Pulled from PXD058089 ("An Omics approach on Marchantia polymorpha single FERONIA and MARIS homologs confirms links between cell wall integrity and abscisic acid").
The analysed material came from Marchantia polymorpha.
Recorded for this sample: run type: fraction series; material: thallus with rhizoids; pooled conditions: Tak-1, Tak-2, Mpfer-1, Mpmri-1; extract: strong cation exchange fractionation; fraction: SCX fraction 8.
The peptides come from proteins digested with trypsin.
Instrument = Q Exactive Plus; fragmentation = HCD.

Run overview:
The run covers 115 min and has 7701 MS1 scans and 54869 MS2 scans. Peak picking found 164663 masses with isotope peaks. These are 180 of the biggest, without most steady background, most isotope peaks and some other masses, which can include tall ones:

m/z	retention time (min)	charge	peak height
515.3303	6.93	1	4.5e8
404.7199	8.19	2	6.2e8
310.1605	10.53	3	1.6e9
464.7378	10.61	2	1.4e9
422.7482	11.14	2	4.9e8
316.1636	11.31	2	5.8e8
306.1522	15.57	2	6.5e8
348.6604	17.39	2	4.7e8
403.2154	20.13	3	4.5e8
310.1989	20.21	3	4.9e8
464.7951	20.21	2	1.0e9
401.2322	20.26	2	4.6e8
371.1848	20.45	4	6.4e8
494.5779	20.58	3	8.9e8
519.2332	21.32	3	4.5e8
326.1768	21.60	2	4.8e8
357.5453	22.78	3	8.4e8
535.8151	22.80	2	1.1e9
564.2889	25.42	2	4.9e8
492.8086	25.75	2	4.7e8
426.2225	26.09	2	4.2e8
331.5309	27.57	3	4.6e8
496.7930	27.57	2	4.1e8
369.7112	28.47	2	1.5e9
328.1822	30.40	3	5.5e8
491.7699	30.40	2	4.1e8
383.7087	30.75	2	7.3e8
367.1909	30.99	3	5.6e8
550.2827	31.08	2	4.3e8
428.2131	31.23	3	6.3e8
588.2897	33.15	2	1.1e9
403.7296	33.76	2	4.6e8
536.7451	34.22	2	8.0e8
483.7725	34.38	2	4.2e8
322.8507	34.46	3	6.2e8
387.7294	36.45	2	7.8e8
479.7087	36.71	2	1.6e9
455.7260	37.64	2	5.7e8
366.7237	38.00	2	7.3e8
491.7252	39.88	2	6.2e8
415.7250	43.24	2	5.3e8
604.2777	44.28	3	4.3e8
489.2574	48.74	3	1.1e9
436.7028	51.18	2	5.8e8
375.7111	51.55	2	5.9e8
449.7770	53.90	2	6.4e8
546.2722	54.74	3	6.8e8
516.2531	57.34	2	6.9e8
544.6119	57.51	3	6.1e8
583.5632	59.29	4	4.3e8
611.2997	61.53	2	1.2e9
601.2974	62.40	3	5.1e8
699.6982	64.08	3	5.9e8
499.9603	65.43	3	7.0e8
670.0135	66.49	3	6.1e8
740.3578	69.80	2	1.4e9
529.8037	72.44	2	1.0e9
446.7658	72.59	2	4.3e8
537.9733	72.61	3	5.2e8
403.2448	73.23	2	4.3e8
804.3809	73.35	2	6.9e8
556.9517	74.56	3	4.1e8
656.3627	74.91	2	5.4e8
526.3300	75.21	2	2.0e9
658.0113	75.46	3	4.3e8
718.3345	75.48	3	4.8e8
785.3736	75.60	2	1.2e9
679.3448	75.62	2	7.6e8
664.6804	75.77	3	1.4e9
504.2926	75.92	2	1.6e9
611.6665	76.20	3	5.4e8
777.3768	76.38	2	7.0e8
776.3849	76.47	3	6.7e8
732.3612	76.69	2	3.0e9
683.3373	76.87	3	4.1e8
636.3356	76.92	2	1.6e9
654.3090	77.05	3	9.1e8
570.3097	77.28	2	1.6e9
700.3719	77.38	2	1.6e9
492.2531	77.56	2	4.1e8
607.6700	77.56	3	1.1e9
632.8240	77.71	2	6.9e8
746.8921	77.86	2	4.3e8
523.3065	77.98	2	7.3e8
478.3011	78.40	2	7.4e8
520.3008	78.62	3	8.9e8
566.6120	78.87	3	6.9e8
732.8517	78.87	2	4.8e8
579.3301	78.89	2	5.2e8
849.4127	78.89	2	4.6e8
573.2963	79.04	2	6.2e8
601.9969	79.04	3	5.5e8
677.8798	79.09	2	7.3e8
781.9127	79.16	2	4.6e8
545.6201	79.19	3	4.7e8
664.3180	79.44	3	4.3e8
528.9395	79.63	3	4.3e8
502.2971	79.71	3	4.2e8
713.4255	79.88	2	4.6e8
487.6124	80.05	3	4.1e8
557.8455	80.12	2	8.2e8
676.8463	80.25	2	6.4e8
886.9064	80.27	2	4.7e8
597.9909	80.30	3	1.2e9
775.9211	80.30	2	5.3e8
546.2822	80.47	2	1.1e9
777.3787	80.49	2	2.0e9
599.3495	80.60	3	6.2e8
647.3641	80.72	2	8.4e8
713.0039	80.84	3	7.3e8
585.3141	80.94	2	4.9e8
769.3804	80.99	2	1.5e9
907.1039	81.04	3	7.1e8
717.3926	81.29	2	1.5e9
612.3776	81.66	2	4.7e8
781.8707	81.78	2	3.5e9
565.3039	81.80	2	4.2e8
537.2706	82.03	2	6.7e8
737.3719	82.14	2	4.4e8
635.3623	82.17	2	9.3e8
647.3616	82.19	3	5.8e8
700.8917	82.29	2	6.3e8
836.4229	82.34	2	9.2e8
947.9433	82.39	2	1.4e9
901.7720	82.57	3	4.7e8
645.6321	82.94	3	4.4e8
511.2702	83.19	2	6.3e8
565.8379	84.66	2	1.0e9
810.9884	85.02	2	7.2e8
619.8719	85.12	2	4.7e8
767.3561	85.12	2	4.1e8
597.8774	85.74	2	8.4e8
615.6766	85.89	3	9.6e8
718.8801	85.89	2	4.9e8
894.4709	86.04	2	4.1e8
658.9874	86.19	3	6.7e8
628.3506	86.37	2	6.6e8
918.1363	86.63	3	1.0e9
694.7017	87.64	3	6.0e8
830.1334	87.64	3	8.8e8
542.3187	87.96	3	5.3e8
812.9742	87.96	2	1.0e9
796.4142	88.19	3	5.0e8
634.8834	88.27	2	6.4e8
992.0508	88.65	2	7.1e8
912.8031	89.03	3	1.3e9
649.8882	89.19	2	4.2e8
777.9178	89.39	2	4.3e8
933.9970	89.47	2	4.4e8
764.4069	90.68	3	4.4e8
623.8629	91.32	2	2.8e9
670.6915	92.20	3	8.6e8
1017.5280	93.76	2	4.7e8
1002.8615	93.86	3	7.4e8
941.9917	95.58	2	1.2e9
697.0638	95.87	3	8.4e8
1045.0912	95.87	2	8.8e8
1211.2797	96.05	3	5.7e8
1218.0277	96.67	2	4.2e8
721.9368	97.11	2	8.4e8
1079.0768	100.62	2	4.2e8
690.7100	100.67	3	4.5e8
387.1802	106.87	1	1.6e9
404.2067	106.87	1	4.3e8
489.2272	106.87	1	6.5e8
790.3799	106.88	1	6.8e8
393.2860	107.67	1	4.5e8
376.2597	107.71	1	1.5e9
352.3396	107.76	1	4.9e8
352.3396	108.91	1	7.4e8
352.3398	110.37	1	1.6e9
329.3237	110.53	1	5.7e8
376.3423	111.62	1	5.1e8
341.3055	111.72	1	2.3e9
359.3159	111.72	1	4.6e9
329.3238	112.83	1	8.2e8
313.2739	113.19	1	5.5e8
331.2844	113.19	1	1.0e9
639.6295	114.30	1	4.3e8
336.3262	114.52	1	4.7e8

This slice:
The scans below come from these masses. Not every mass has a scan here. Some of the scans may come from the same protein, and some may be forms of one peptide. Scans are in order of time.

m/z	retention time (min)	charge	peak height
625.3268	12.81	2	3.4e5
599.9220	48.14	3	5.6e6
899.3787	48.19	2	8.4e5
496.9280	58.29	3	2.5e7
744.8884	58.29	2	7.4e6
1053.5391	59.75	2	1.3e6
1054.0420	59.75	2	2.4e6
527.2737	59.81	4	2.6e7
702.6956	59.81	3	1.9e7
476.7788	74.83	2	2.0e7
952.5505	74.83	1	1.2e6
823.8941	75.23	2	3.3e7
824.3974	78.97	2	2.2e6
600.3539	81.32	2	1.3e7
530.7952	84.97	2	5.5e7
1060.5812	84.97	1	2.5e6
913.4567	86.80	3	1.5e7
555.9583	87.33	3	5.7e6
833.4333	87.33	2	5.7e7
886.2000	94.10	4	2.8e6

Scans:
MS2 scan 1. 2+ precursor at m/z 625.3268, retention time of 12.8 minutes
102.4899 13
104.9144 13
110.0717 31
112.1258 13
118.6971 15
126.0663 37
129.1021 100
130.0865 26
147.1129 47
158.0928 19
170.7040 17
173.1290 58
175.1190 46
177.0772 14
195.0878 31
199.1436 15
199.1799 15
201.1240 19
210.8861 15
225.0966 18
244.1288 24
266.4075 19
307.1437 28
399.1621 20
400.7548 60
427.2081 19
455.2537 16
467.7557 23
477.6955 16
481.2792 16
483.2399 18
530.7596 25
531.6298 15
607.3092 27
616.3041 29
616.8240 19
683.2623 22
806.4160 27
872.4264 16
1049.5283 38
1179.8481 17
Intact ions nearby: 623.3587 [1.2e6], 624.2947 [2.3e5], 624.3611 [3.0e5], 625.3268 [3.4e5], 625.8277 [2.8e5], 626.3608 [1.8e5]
Call: SIDKKEELC(+57.02)K (90%)
Protein: Mitochondrial proton/calcium exchanger protein (AXG93_669s1370, A0A176WA78)
Peak identities:
129.10 y1-H2O
173.13 a2
147.11 y1
1049.53 y8
307.14 y2
806.42 y6
130.09 y1-NH3
467.76 y7(2+)
201.12 b2

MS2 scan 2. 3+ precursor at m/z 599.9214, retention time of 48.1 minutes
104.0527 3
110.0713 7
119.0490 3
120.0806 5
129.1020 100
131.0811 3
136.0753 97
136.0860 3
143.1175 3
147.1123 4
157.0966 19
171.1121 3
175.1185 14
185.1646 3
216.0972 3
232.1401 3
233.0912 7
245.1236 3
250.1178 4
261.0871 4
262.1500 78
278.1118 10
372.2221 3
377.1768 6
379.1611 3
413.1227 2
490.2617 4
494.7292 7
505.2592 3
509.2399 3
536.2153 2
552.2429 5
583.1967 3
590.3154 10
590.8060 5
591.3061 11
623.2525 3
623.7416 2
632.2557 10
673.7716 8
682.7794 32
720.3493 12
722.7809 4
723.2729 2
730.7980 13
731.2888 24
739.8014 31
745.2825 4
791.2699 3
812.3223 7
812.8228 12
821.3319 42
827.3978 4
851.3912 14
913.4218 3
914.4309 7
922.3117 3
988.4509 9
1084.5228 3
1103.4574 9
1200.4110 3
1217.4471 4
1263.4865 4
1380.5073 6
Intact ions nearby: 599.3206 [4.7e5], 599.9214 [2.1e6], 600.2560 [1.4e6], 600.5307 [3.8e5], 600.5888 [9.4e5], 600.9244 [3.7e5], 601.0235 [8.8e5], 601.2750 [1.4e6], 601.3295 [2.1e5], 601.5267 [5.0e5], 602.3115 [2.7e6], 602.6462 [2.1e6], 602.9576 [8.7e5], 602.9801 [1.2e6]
Call: GVYNTC(+57.02)DHMETLDSR (99%)
Protein: Glucose-6-phosphate 1-dehydrogenase (Mp_7g18890, A0AAF6C188)
Peak identities:
129.10 a2
136.08 imm. Y
262.15 y2
821.33 y13(2+)
682.78 y11(2+)
739.80 y12(2+)
731.29 y12-NH3(2+)
157.10 b2
175.12 y1
851.39 y7
730.80 y12-H2O(2+)
720.35 y6
812.82 y13-NH3(2+)
591.31 y5
632.26 y10(2+)
278.11 int(YN)
988.45 y8
673.77 y11-H2O(2+)
110.07 imm. H
494.73 y8(2+)
812.32 b14(2+)
377.18 y3
552.24 y9(2+)
261.09 int(ME)
490.26 y4
250.12 int(YN-CO)
216.10 int(NT)
379.16 int(YNT)
104.05 imm. M
623.25 y10-H2O(2+)
245.12 y2-NH3
623.74 y10-NH3(2+)
413.12 int(C(+57.02)DH)

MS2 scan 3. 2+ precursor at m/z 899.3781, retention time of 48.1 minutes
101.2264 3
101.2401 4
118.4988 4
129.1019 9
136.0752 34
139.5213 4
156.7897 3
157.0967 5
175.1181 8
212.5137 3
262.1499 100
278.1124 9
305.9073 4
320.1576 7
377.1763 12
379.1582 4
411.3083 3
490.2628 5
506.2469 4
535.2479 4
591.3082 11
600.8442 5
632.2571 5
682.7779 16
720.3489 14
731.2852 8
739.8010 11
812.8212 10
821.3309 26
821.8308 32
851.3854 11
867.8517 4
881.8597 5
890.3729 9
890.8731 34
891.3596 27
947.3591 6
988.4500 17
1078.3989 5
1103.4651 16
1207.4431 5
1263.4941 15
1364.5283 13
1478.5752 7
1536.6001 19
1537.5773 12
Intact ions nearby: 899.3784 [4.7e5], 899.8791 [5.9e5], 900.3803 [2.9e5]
Same neutral mass as scan 2, in a different charge state and at about the same time. Shared peaks include that scan's y5, y6, y7, y8, y10(2+), y11(2+), y12(2+) and y13(2+).
Call: GVYNTC(+57.02)DHMETLDSR (99%)
Protein: Glucose-6-phosphate 1-dehydrogenase (Mp_7g18890, A0AAF6C188)
Peak identities:
262.15 y2
136.08 imm. Y
890.87 prec-NH3(2+)
821.83 y13(2+) iso1
821.33 y13(2+)
1536.60 b13
988.45 y8
1103.47 y9
682.78 y11(2+)
1263.49 y10
720.35 y6
1364.53 y11
377.18 y3
851.39 y7
739.80 y12(2+)
591.31 y5
812.82 y13-NH3(2+)
890.37 prec-H2O(2+)
278.11 int(YN)
129.10 a2
731.29 y12-NH3(2+)
175.12 y1
320.16 b3
1478.58 y12
947.36 b8
1078.40 b9
490.26 y4
1207.44 b10
157.10 b2
632.26 y10(2+)
535.25 b5
379.16 int(YNT)

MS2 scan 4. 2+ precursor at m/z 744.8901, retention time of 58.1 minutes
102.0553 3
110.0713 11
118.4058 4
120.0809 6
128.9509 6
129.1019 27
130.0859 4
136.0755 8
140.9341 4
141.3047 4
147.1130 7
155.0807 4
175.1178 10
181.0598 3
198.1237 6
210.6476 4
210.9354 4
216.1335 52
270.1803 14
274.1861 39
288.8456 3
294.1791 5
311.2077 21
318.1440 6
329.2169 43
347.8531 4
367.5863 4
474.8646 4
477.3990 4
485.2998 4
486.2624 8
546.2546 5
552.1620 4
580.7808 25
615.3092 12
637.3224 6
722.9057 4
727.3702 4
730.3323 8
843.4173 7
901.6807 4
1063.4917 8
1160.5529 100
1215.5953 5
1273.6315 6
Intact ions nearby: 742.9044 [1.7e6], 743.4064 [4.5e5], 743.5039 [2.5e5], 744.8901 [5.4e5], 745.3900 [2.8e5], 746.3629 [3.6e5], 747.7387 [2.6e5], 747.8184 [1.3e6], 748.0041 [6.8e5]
Call: SKIPGYLDEPDVR (99%)
Protein: Glucose-6-phosphate 1-dehydrogenase (Mp_7g18890, A0AAF6C188)
Peak identities:
1160.55 y10
216.13 b2
329.22 b3
274.19 y2
580.78 y10(2+)
311.21 b3-H2O
615.31 y5
175.12 y1
486.26 y4
730.33 y6
136.08 imm. Y
1063.49 y9
843.42 y7
1273.63 y11
318.14 int(PGY)
637.32 y11(2+)
198.12 b2-H2O
546.25 int(PGYLD)
155.08 int(PG)
102.06 imm. E

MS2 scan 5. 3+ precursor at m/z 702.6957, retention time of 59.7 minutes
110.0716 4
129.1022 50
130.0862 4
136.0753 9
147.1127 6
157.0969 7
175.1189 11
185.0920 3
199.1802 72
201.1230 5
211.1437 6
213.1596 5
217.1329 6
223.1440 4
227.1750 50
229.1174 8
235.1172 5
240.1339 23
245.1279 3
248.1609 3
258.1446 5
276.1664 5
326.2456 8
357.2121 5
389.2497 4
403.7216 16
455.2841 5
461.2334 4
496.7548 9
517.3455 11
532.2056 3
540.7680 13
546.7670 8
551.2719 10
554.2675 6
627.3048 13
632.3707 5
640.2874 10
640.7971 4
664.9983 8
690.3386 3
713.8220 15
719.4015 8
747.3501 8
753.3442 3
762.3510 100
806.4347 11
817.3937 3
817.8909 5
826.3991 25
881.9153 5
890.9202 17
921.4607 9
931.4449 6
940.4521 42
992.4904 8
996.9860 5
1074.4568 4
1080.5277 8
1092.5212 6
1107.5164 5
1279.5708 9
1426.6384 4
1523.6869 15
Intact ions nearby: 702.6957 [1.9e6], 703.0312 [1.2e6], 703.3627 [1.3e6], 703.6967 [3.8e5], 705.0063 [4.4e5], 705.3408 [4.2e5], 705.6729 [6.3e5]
Call: LIVEKPFGDDADSSDKITR (99%)
Protein: Glucose-6-phosphate 1-dehydrogenase (Mp_7g18890, A0AAF6C188)
Peak identities:
762.35 y14(2+)
199.18 a2
227.18 b2
940.45 y17(2+)
826.40 y15(2+)
240.13 int(EK-H2O)
890.92 y16(2+)
403.72 y7(2+)
1523.69 y14
713.82 y13(2+)
627.30 y17(3+)
517.35 y4
806.43 y7
175.12 y1
640.29 y12(2+)
921.46 y8
496.75 y9(2+)
1279.57 y12
719.40 y6
326.25 b3
229.12 int(VE)
665.00 y18(3+)
992.49 y9
931.44 y17-H2O(2+)
217.13 int(PF-CO)
554.27 y10(2+)
996.99 y18(2+)
276.17 y2
817.89 y15-NH3(2+)
632.37 y5
455.28 b4
258.14 int(EK)
881.92 y16-H2O(2+)
201.12 int(VE-CO)
1107.52 y10
213.16 int(IV)
357.21 int(VEK)
1426.64 y13
389.25 y3
461.23 y8(2+)
817.39 y15-H2O(2+)
753.34 y14-H2O(2+)
532.21 int(PFGDD)
245.13 int(PF)

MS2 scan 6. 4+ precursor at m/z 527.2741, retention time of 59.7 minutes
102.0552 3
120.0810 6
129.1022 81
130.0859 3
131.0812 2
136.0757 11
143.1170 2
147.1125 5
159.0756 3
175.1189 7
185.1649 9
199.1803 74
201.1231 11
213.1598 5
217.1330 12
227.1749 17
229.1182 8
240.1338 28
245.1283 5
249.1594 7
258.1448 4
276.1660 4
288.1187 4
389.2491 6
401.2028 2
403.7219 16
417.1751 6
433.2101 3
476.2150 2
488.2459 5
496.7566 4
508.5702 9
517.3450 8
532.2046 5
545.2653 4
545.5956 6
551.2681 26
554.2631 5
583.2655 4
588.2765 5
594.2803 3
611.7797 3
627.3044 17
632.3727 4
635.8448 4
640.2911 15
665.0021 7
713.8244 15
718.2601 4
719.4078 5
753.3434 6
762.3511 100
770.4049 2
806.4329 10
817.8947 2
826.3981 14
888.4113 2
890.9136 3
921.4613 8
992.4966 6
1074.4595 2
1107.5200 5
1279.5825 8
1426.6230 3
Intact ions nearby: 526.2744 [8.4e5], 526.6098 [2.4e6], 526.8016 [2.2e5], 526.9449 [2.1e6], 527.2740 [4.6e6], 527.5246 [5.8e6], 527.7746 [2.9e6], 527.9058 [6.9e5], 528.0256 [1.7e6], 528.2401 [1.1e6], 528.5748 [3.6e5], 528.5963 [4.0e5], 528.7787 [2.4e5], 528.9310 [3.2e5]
Same neutral mass as scan 5, at another charge and at about the same time. Recurring here: scan 5's y12, y12(2+), y13(2+), y14(2+), y15(2+), y16(2+), y17(3+) and y18(3+).
Call: LIVEKPFGDDADSSDKITR (99%)
Protein: Glucose-6-phosphate 1-dehydrogenase (Mp_7g18890, A0AAF6C188)
Peak identities:
762.35 y14(2+)
199.18 a2
240.13 int(EK-H2O)
551.27 y15(3+)
227.17 b2
627.30 y17(3+)
403.72 y7(2+)
640.29 y12(2+)
713.82 y13(2+)
826.40 y15(2+)
217.13 int(PF-CO)
201.12 int(VE-CO)
806.43 y7
508.57 y14(3+)
185.16 int(IV-CO)
517.35 y4
921.46 y8
1279.58 y12
229.12 int(VE)
175.12 y1
665.00 y18(3+)
992.50 y9
417.18 int(PFGD)
389.25 y3
753.34 y14-H2O(2+)
120.08 imm. F
532.20 int(PFGDD)
245.13 int(PF)
554.26 y10(2+)
488.25 y9-NH3(2+)
1107.52 y10
719.41 y6
213.16 int(IV)
496.76 y9(2+)
258.14 int(EK)
276.17 y2
545.27 y10-H2O(2+)
632.37 y5
890.91 y16(2+)
102.06 imm. E
611.78 y11(2+)
594.28 y16(3+)
817.89 y15-NH3(2+)
476.22 y13(3+)

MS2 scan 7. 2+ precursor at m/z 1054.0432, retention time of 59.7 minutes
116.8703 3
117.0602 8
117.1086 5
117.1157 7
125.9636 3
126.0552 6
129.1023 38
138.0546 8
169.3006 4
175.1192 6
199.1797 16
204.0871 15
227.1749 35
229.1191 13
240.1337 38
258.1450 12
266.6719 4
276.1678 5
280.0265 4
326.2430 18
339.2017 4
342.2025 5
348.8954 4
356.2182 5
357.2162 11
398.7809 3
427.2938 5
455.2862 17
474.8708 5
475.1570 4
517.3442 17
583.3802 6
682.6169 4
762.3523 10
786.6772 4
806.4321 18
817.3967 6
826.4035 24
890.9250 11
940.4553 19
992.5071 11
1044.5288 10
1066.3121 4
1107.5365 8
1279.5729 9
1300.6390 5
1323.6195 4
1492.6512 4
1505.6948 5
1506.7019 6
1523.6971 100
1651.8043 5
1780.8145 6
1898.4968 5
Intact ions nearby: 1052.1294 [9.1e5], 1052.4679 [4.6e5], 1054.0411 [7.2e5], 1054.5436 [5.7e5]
Call: LIVEKPFGDDADSSDKITR via the M+1 peak (99%)
Protein: Glucose-6-phosphate 1-dehydrogenase (Mp_7g18890, A0AAF6C188)
Peak identities:
1523.70 y14
240.13 int(EK-H2O)
227.17 b2
826.40 y15(2+)
940.46 y17(2+)
326.24 b3
806.43 y7
455.29 b4
517.34 y4
199.18 a2
229.12 int(VE)
258.15 int(EK)
357.22 int(VEK)
992.51 y9
890.93 y16(2+)
762.35 y14(2+)
1044.53 prec-H2O(2+)
1279.57 y12
1107.54 y10
583.38 b5
817.40 y15-H2O(2+)
175.12 y1
1506.70 y14-H2O iso1
1780.81 y16
1300.64 b12
1651.80 y15
276.17 y2
342.20 int(IVE)
427.29 a4
1505.69 y14-H2O
339.20 int(VEK-H2O)

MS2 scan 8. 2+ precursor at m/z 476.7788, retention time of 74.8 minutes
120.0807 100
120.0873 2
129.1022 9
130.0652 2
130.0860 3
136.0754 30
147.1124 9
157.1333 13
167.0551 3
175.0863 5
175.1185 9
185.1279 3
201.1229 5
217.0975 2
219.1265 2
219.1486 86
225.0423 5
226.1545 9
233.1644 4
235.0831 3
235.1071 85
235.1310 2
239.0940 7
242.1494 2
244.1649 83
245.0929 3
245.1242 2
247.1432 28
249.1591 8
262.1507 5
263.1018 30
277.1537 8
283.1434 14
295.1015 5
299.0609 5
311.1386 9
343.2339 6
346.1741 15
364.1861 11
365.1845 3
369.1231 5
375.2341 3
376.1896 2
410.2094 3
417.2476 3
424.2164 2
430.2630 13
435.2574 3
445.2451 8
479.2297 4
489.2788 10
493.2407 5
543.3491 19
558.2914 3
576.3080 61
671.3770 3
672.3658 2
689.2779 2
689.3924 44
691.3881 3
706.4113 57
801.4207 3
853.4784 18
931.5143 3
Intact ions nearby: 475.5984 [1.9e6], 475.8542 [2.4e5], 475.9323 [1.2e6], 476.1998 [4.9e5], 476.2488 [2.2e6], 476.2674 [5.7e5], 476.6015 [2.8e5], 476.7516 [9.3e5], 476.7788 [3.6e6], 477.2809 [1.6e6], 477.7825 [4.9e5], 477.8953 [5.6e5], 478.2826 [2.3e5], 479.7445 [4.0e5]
Call: VFYLSVPK (99%)
Protein: Glucose-6-phosphate 1-dehydrogenase (Mp_7g18890, A0AAF6C188)
Peak identities:
120.08 imm. F
219.15 a2
244.16 y2
706.41 y6
136.08 imm. Y
247.14 b2
543.35 y5
853.48 y7
346.17 int(YLS-H2O)
283.14 int(FY-CO)
430.26 y4
364.19 int(YLS)
311.14 int(FY)
129.10 y1-H2O
147.11 y1
226.15 y2-H2O
249.16 int(YL-CO)
277.15 int(YL)
343.23 y3
201.12 int(LS)
410.21 b3
130.09 y1-NH3
Probably mixed in: DFLSNLSR/2 at m/z 476.25, with y1 175.12, y2 262.15, b2 263.10, y3 375.23, y4 489.28, y5 576.31, y6 689.39

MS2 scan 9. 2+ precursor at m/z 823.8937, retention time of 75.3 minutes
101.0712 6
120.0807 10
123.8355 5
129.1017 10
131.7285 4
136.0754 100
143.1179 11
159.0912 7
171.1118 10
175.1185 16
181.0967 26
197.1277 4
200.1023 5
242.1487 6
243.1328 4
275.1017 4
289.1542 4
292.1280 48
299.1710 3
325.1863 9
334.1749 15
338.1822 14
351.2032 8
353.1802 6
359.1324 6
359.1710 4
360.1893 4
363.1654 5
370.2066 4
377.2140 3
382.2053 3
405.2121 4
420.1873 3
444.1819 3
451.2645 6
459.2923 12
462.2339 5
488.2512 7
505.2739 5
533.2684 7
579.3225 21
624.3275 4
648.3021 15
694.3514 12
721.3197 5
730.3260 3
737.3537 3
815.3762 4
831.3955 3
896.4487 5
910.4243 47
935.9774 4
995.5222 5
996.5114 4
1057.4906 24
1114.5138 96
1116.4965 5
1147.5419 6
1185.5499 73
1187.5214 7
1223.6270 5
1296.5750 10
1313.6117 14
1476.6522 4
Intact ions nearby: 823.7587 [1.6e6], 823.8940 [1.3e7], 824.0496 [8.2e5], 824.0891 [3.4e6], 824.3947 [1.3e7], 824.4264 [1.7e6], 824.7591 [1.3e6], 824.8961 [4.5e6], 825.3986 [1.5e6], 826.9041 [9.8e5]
Call: GLYQAGFSEDQIYR (99%)
Protein: Glucose-6-phosphate 1-dehydrogenase (Mp_7g18890, A0AAF6C188)
Peak identities:
136.08 imm. Y
1114.51 y9
1185.55 y10
292.13 int(YQ)
910.42 y7
1057.49 y8
579.32 y4
175.12 y1
648.30 y11-H2O(2+)
334.17 b3
1313.61 y11
338.18 y2
694.35 y5
143.12 a2
120.08 imm. F
1296.58 y11-NH3
171.11 b2
533.27 b5
451.26 y3
242.15 int(QI)
101.07 imm. Q
462.23 b4
505.27 a5
200.10 int(QA)
363.17 int(YQA)
405.21 int(LYQ)
815.38 prec-NH3(2+)
420.19 int(YQAG)
730.33 y12-NH3(2+)
737.35 b7

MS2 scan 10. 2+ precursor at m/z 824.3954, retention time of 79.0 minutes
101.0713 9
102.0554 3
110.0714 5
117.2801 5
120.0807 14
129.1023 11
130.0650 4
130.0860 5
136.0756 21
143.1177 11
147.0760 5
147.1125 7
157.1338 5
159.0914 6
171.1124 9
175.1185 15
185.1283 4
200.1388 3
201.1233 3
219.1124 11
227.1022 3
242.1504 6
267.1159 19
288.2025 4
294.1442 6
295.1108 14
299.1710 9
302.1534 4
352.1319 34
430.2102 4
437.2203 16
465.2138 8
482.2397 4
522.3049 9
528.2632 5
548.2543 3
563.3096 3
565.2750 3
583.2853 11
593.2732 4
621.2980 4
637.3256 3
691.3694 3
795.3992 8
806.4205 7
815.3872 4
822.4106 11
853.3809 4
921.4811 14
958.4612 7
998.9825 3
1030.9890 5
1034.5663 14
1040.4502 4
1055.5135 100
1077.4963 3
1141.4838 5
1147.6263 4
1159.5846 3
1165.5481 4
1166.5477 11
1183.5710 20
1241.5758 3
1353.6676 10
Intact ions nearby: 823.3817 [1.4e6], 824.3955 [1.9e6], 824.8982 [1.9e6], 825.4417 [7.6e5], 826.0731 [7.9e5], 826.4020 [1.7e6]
Call: YMGIQPYGTDAYLR (99%)
Protein: Mitochondrial proton/calcium exchanger protein (AXG93_669s1370, A0A176WA78)
Peak identities:
1055.51 y9
352.13 b3
136.08 imm. Y
1183.57 y10
267.12 a2
437.22 a4
175.12 y1
295.11 b2
1166.55 y10-NH3
143.12 int(GI-CO)
583.29 y10-H2O(2+)
1353.67 y12
101.07 imm. Q
299.17 int(GIQ)
522.30 y4
171.11 int(GI)
795.40 y7
465.21 b4
958.46 y8
242.15 int(IQ)
528.26 y9(2+)
288.20 y2
593.27 b5
430.21 int(MGIQ)
815.39 prec-H2O(2+)
302.15 int(MGI)
565.28 a5
637.33 y5

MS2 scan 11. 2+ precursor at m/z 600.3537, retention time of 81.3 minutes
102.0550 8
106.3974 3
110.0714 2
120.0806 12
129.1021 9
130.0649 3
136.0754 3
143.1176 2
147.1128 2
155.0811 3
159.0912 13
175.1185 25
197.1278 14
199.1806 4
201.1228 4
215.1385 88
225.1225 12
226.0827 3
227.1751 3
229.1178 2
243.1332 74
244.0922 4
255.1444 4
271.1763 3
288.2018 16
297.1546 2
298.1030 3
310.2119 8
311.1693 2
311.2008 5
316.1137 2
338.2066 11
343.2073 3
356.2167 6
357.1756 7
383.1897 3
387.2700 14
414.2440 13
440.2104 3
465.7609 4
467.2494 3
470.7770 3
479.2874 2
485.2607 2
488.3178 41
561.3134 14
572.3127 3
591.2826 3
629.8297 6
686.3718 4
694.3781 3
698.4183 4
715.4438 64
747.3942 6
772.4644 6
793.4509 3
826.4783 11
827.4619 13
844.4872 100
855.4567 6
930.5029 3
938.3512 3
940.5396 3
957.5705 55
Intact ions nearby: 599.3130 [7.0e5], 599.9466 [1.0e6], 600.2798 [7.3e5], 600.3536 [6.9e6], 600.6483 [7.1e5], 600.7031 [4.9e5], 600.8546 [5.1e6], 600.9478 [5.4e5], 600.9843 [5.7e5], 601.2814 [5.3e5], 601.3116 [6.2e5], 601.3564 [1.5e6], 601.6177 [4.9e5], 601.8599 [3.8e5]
Call: ELIENLTVLR (99%)
Protein: Glucose-6-phosphate 1-dehydrogenase (Mp_7g18890, A0AAF6C188)
Peak identities:
844.49 y7
215.14 a2
243.13 b2
715.44 y6
957.57 y8
488.32 y4
175.12 y1
288.20 y2
387.27 y3
827.46 y7-NH3
225.12 b2-H2O
826.48 y7-H2O
338.21 b3-H2O
102.06 a1
357.18 int(IEN)
356.22 b3
201.12 int(TV)
244.09 int(EN)
698.42 y6-NH3
199.18 int(LI-CO)
271.18 y2-NH3
467.25 b4-H2O
227.18 int(LI)
940.54 y8-NH3
226.08 int(EN-H2O)
694.38 b6-H2O
470.78 y8-NH3(2+)
485.26 b4
479.29 y8(2+)

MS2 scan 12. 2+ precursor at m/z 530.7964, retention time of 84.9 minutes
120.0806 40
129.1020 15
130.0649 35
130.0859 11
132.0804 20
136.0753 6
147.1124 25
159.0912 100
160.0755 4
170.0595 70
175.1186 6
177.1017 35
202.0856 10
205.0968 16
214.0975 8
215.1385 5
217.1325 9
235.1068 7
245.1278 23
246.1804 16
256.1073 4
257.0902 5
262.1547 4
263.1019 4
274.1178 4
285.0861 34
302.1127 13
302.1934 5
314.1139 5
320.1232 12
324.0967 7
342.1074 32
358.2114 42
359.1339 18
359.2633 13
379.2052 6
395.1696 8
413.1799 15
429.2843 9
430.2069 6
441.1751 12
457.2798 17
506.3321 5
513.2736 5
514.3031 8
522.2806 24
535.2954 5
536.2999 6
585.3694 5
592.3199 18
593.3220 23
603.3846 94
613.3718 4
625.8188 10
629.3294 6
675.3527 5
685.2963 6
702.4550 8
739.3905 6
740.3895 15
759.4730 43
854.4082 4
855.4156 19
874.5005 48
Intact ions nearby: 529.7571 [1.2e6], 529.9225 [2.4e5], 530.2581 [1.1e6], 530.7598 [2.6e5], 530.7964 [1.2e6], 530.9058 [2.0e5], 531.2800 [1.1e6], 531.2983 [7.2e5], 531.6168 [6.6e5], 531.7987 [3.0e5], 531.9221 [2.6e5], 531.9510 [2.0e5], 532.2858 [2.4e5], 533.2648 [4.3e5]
Call: WDGVPFLVK (99%)
Protein: Glucose-6-phosphate 1-dehydrogenase (Mp_7g18890, A0AAF6C188)
Peak identities:
159.09 imm. W
603.38 y5
874.50 y8
759.47 y7
358.21 int(PFL)
120.08 imm. F
147.11 y1
522.28 prec-NH3(2+)
245.13 int(PF)
359.13 b3
457.28 int(VPFL)
246.18 y2
129.10 y1-H2O
302.11 b2
359.26 y3
130.09 y1-NH3
217.13 int(PF-CO)
702.46 y6
506.33 y4
302.19 y5(2+)
274.12 a2

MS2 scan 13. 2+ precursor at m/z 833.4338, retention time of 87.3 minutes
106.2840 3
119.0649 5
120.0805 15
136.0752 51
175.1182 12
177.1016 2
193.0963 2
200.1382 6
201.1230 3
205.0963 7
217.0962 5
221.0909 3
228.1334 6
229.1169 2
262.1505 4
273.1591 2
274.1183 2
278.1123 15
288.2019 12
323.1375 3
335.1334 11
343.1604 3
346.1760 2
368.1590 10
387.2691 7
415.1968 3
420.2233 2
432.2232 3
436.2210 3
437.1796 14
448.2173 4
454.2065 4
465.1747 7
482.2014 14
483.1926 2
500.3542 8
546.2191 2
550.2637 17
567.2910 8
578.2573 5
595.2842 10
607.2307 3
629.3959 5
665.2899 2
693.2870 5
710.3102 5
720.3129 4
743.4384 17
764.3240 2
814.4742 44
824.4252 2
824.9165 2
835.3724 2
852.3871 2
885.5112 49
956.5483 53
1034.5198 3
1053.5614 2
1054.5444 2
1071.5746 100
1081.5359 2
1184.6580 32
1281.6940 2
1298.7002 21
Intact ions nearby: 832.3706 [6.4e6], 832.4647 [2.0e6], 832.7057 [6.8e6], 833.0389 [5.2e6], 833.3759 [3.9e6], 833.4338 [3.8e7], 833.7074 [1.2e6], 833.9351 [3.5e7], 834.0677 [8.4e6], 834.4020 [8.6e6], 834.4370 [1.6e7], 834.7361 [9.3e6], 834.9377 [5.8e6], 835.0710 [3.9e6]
Call: FGYNLDAAANELVLR (99%)
Protein: Glucose-6-phosphate 1-dehydrogenase (Mp_7g18890, A0AAF6C188)
Peak identities:
1071.57 y10
956.55 y9
136.08 imm. Y
885.51 y8
814.47 y7
1184.66 y11
1298.70 y12
743.44 y6
120.08 imm. F
278.11 int(YN)
482.20 b4
175.12 y1
288.20 y2
335.13 int(GYN)
595.28 b5
368.16 b3
500.35 y4
567.29 a5
387.27 y3
205.10 b2
465.17 b4-NH3
228.13 int(NL)
200.14 int(NL-CO)
629.40 y5
578.26 b5-NH3
710.31 b6
693.29 b6-NH3
448.22 int(GYNL)
454.21 a4
343.16 int(NLD)
201.12 int(LD-CO)
221.09 int(GY)
229.12 int(LD)
1054.54 y10-NH3
193.10 int(GY-CO)
824.92 prec-NH3(2+)
764.32 b7-NH3
1053.56 y10-H2O
824.43 prec-H2O(2+)
177.10 a2
852.39 b8

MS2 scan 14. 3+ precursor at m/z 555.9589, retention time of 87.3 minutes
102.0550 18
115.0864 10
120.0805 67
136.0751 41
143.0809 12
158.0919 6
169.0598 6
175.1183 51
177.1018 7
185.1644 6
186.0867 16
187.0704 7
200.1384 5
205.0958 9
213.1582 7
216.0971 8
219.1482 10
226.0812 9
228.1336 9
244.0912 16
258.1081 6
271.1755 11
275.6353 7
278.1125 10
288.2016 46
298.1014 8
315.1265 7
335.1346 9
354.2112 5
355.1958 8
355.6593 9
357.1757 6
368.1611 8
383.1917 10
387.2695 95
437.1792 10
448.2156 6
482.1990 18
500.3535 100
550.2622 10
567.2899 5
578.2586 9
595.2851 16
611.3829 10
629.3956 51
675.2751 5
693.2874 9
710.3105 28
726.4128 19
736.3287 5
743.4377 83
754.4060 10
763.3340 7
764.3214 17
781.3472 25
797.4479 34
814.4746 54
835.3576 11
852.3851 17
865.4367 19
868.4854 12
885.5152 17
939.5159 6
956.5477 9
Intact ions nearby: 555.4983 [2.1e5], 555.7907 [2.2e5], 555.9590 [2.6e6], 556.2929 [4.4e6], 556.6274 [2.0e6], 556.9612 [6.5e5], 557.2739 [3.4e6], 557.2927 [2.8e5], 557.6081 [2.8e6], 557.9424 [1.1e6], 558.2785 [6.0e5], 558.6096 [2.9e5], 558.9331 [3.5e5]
The same neutral mass as scan 13, at another charge and at about the same time. Recurring here: that scan's y2, y3, y4, y5, y6, y7, y8 and y9.
Call: FGYNLDAAANELVLR (99%)
Protein: Glucose-6-phosphate 1-dehydrogenase (Mp_7g18890, A0AAF6C188)
Peak identities:
500.35 y4
387.27 y3
743.44 y6
120.08 imm. F
814.47 y7
175.12 y1
629.40 y5
288.20 y2
136.08 imm. Y
797.45 y7-NH3
710.31 b6
781.35 b7
726.41 y6-NH3
102.06 imm. E
482.20 b4
885.52 y8
764.32 b7-NH3
852.39 b8
244.09 int(NE)
186.09 int(AN)
595.29 b5
143.08 int(AA)
868.49 y8-NH3
835.36 b8-NH3
271.18 y2-NH3
278.11 int(YN)
115.09 int(AA-CO)
611.38 y5-H2O
226.08 int(NE-H2O)
335.13 int(GYN)
205.10 b2
956.55 y9
228.13 int(NL)
693.29 b6-NH3
578.26 b5-NH3
368.16 b3
216.10 int(NE-CO)
315.13 int(ANE)
187.07 int(DA)
763.33 b7-H2O
213.16 int(LV)
177.10 a2
258.11 int(DAA)
158.09 y1-NH3
185.16 int(LV-CO)
939.52 y9-NH3
448.22 int(GYNL)
357.18 int(NEL)
567.29 a5
200.14 int(NL-CO)

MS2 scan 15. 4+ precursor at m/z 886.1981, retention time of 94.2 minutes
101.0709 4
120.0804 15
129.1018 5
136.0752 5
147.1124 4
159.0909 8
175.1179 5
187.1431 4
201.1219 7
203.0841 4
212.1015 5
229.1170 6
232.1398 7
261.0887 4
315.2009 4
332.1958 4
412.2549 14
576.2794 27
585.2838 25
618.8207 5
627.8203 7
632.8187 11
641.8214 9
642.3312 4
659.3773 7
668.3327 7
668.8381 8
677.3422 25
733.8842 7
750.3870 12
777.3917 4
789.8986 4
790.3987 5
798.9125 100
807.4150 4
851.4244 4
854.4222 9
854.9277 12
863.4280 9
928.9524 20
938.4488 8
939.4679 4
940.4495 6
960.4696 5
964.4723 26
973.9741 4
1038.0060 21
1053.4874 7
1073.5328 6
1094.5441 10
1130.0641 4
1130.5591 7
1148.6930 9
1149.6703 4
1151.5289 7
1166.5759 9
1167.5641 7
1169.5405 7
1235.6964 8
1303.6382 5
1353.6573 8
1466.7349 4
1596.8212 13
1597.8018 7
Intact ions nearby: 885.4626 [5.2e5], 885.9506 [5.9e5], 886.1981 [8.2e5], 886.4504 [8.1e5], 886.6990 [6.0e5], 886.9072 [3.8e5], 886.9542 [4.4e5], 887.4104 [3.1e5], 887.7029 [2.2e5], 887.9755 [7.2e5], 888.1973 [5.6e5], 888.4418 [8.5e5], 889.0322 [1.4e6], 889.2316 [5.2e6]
Call: DLVQSHM(+15.99)LQTIALFAMEPPVTLEGEDIRNEK via the M+1 peak (90%); else DLVQSH(+15.99)MLQTIALFAMEPPVTLEGEDIRNEK via the M+1 peak (10%)
Protein: Glucose-6-phosphate 1-dehydrogenase (Mp_7g18890, A0AAF6C188)
Peak identities under the best match:
798.91 y14(2+)
576.28 b10-H2O(2+)
964.47 y17(2+)
677.34 b12(2+)
585.28 b10(2+)
1038.01 y18(2+)
928.95 y16(2+)
120.08 imm. F
1596.82 y14
854.93 y15-NH3(2+)
750.39 y13(2+)
632.82 b11-H2O(2+)
1094.54 y19(2+)
641.82 b11(2+)
854.42 y15-H2O(2+)
863.43 y15(2+)
1353.66 b12
668.84 b12-NH3(2+)
659.38 y5
733.88 b13(2+)
668.33 b12-H2O(2+)
1130.56 y20(2+) iso1
201.12 a2
1169.54 b10
1151.53 b10-H2O
229.12 b2
940.45 b8
790.40 y14-NH3(2+)
960.47 y8
129.10 y1-H2O
1303.64 y11
1130.06 y20(2+)
203.08 int(AM)
261.09 int(ME)
147.11 y1
101.07 imm. Q
332.20 int(ALF)
807.42 b14(2+)
789.90 y14-H2O(2+)

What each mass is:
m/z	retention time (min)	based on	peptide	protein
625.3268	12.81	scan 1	SIDKKEELC(+57.02)K	Mitochondrial proton/calcium exchanger protein (A0A176WA78)
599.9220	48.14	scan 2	GVYNTC(+57.02)DHMETLDSR	Glucose-6-phosphate 1-dehydrogenase (A0AAF6C188)
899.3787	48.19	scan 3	GVYNTC(+57.02)DHMETLDSR	Glucose-6-phosphate 1-dehydrogenase (A0AAF6C188)
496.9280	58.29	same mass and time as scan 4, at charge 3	SKIPGYLDEPDVR	Glucose-6-phosphate 1-dehydrogenase (A0AAF6C188)
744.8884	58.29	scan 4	SKIPGYLDEPDVR	Glucose-6-phosphate 1-dehydrogenase (A0AAF6C188)
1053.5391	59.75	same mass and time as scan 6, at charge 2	LIVEKPFGDDADSSDKITR	Glucose-6-phosphate 1-dehydrogenase (A0AAF6C188)
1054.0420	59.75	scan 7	LIVEKPFGDDADSSDKITR via the M+1 peak	Glucose-6-phosphate 1-dehydrogenase (A0AAF6C188)
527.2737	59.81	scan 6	LIVEKPFGDDADSSDKITR	Glucose-6-phosphate 1-dehydrogenase (A0AAF6C188)
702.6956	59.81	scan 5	LIVEKPFGDDADSSDKITR	Glucose-6-phosphate 1-dehydrogenase (A0AAF6C188)
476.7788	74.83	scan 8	VFYLSVPK	Glucose-6-phosphate 1-dehydrogenase (A0AAF6C188)
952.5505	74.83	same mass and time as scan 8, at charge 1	VFYLSVPK	Glucose-6-phosphate 1-dehydrogenase (A0AAF6C188)
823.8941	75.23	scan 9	GLYQAGFSEDQIYR	Glucose-6-phosphate 1-dehydrogenase (A0AAF6C188)
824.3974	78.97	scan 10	YMGIQPYGTDAYLR	Mitochondrial proton/calcium exchanger protein (A0A176WA78)
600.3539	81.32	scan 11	ELIENLTVLR	Glucose-6-phosphate 1-dehydrogenase (A0AAF6C188)
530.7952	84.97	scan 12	WDGVPFLVK	Glucose-6-phosphate 1-dehydrogenase (A0AAF6C188)
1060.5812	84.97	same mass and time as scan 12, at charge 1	WDGVPFLVK	Glucose-6-phosphate 1-dehydrogenase (A0AAF6C188)
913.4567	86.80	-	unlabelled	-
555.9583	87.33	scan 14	FGYNLDAAANELVLR	Glucose-6-phosphate 1-dehydrogenase (A0AAF6C188)
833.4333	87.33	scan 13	FGYNLDAAANELVLR	Glucose-6-phosphate 1-dehydrogenase (A0AAF6C188)
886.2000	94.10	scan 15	DLVQSHM(+15.99)LQTIALFAMEPPVTLEGEDIRNEK via the M+1 peak (site uncertain)	Glucose-6-phosphate 1-dehydrogenase (A0AAF6C188)

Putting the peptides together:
- Scans 1 and 10: 2 peptides of Mitochondrial proton/calcium exchanger protein (AXG93_669s1370, A0A176WA78). These scans cover residues 411-424 and 689-698 of its 889 residues.
- Scans 2, 3, 4, 5, 6, 7, 8, 9, 11, 12, 13, 14 and 15: 9 peptides of Glucose-6-phosphate 1-dehydrogenase (Mp_7g18890, A0AAF6C188). These scans cover residues 252-266, 279-286, 309-341, 349-358, 402-432, 462-474, 494-502 and 530-544 of its 656 residues.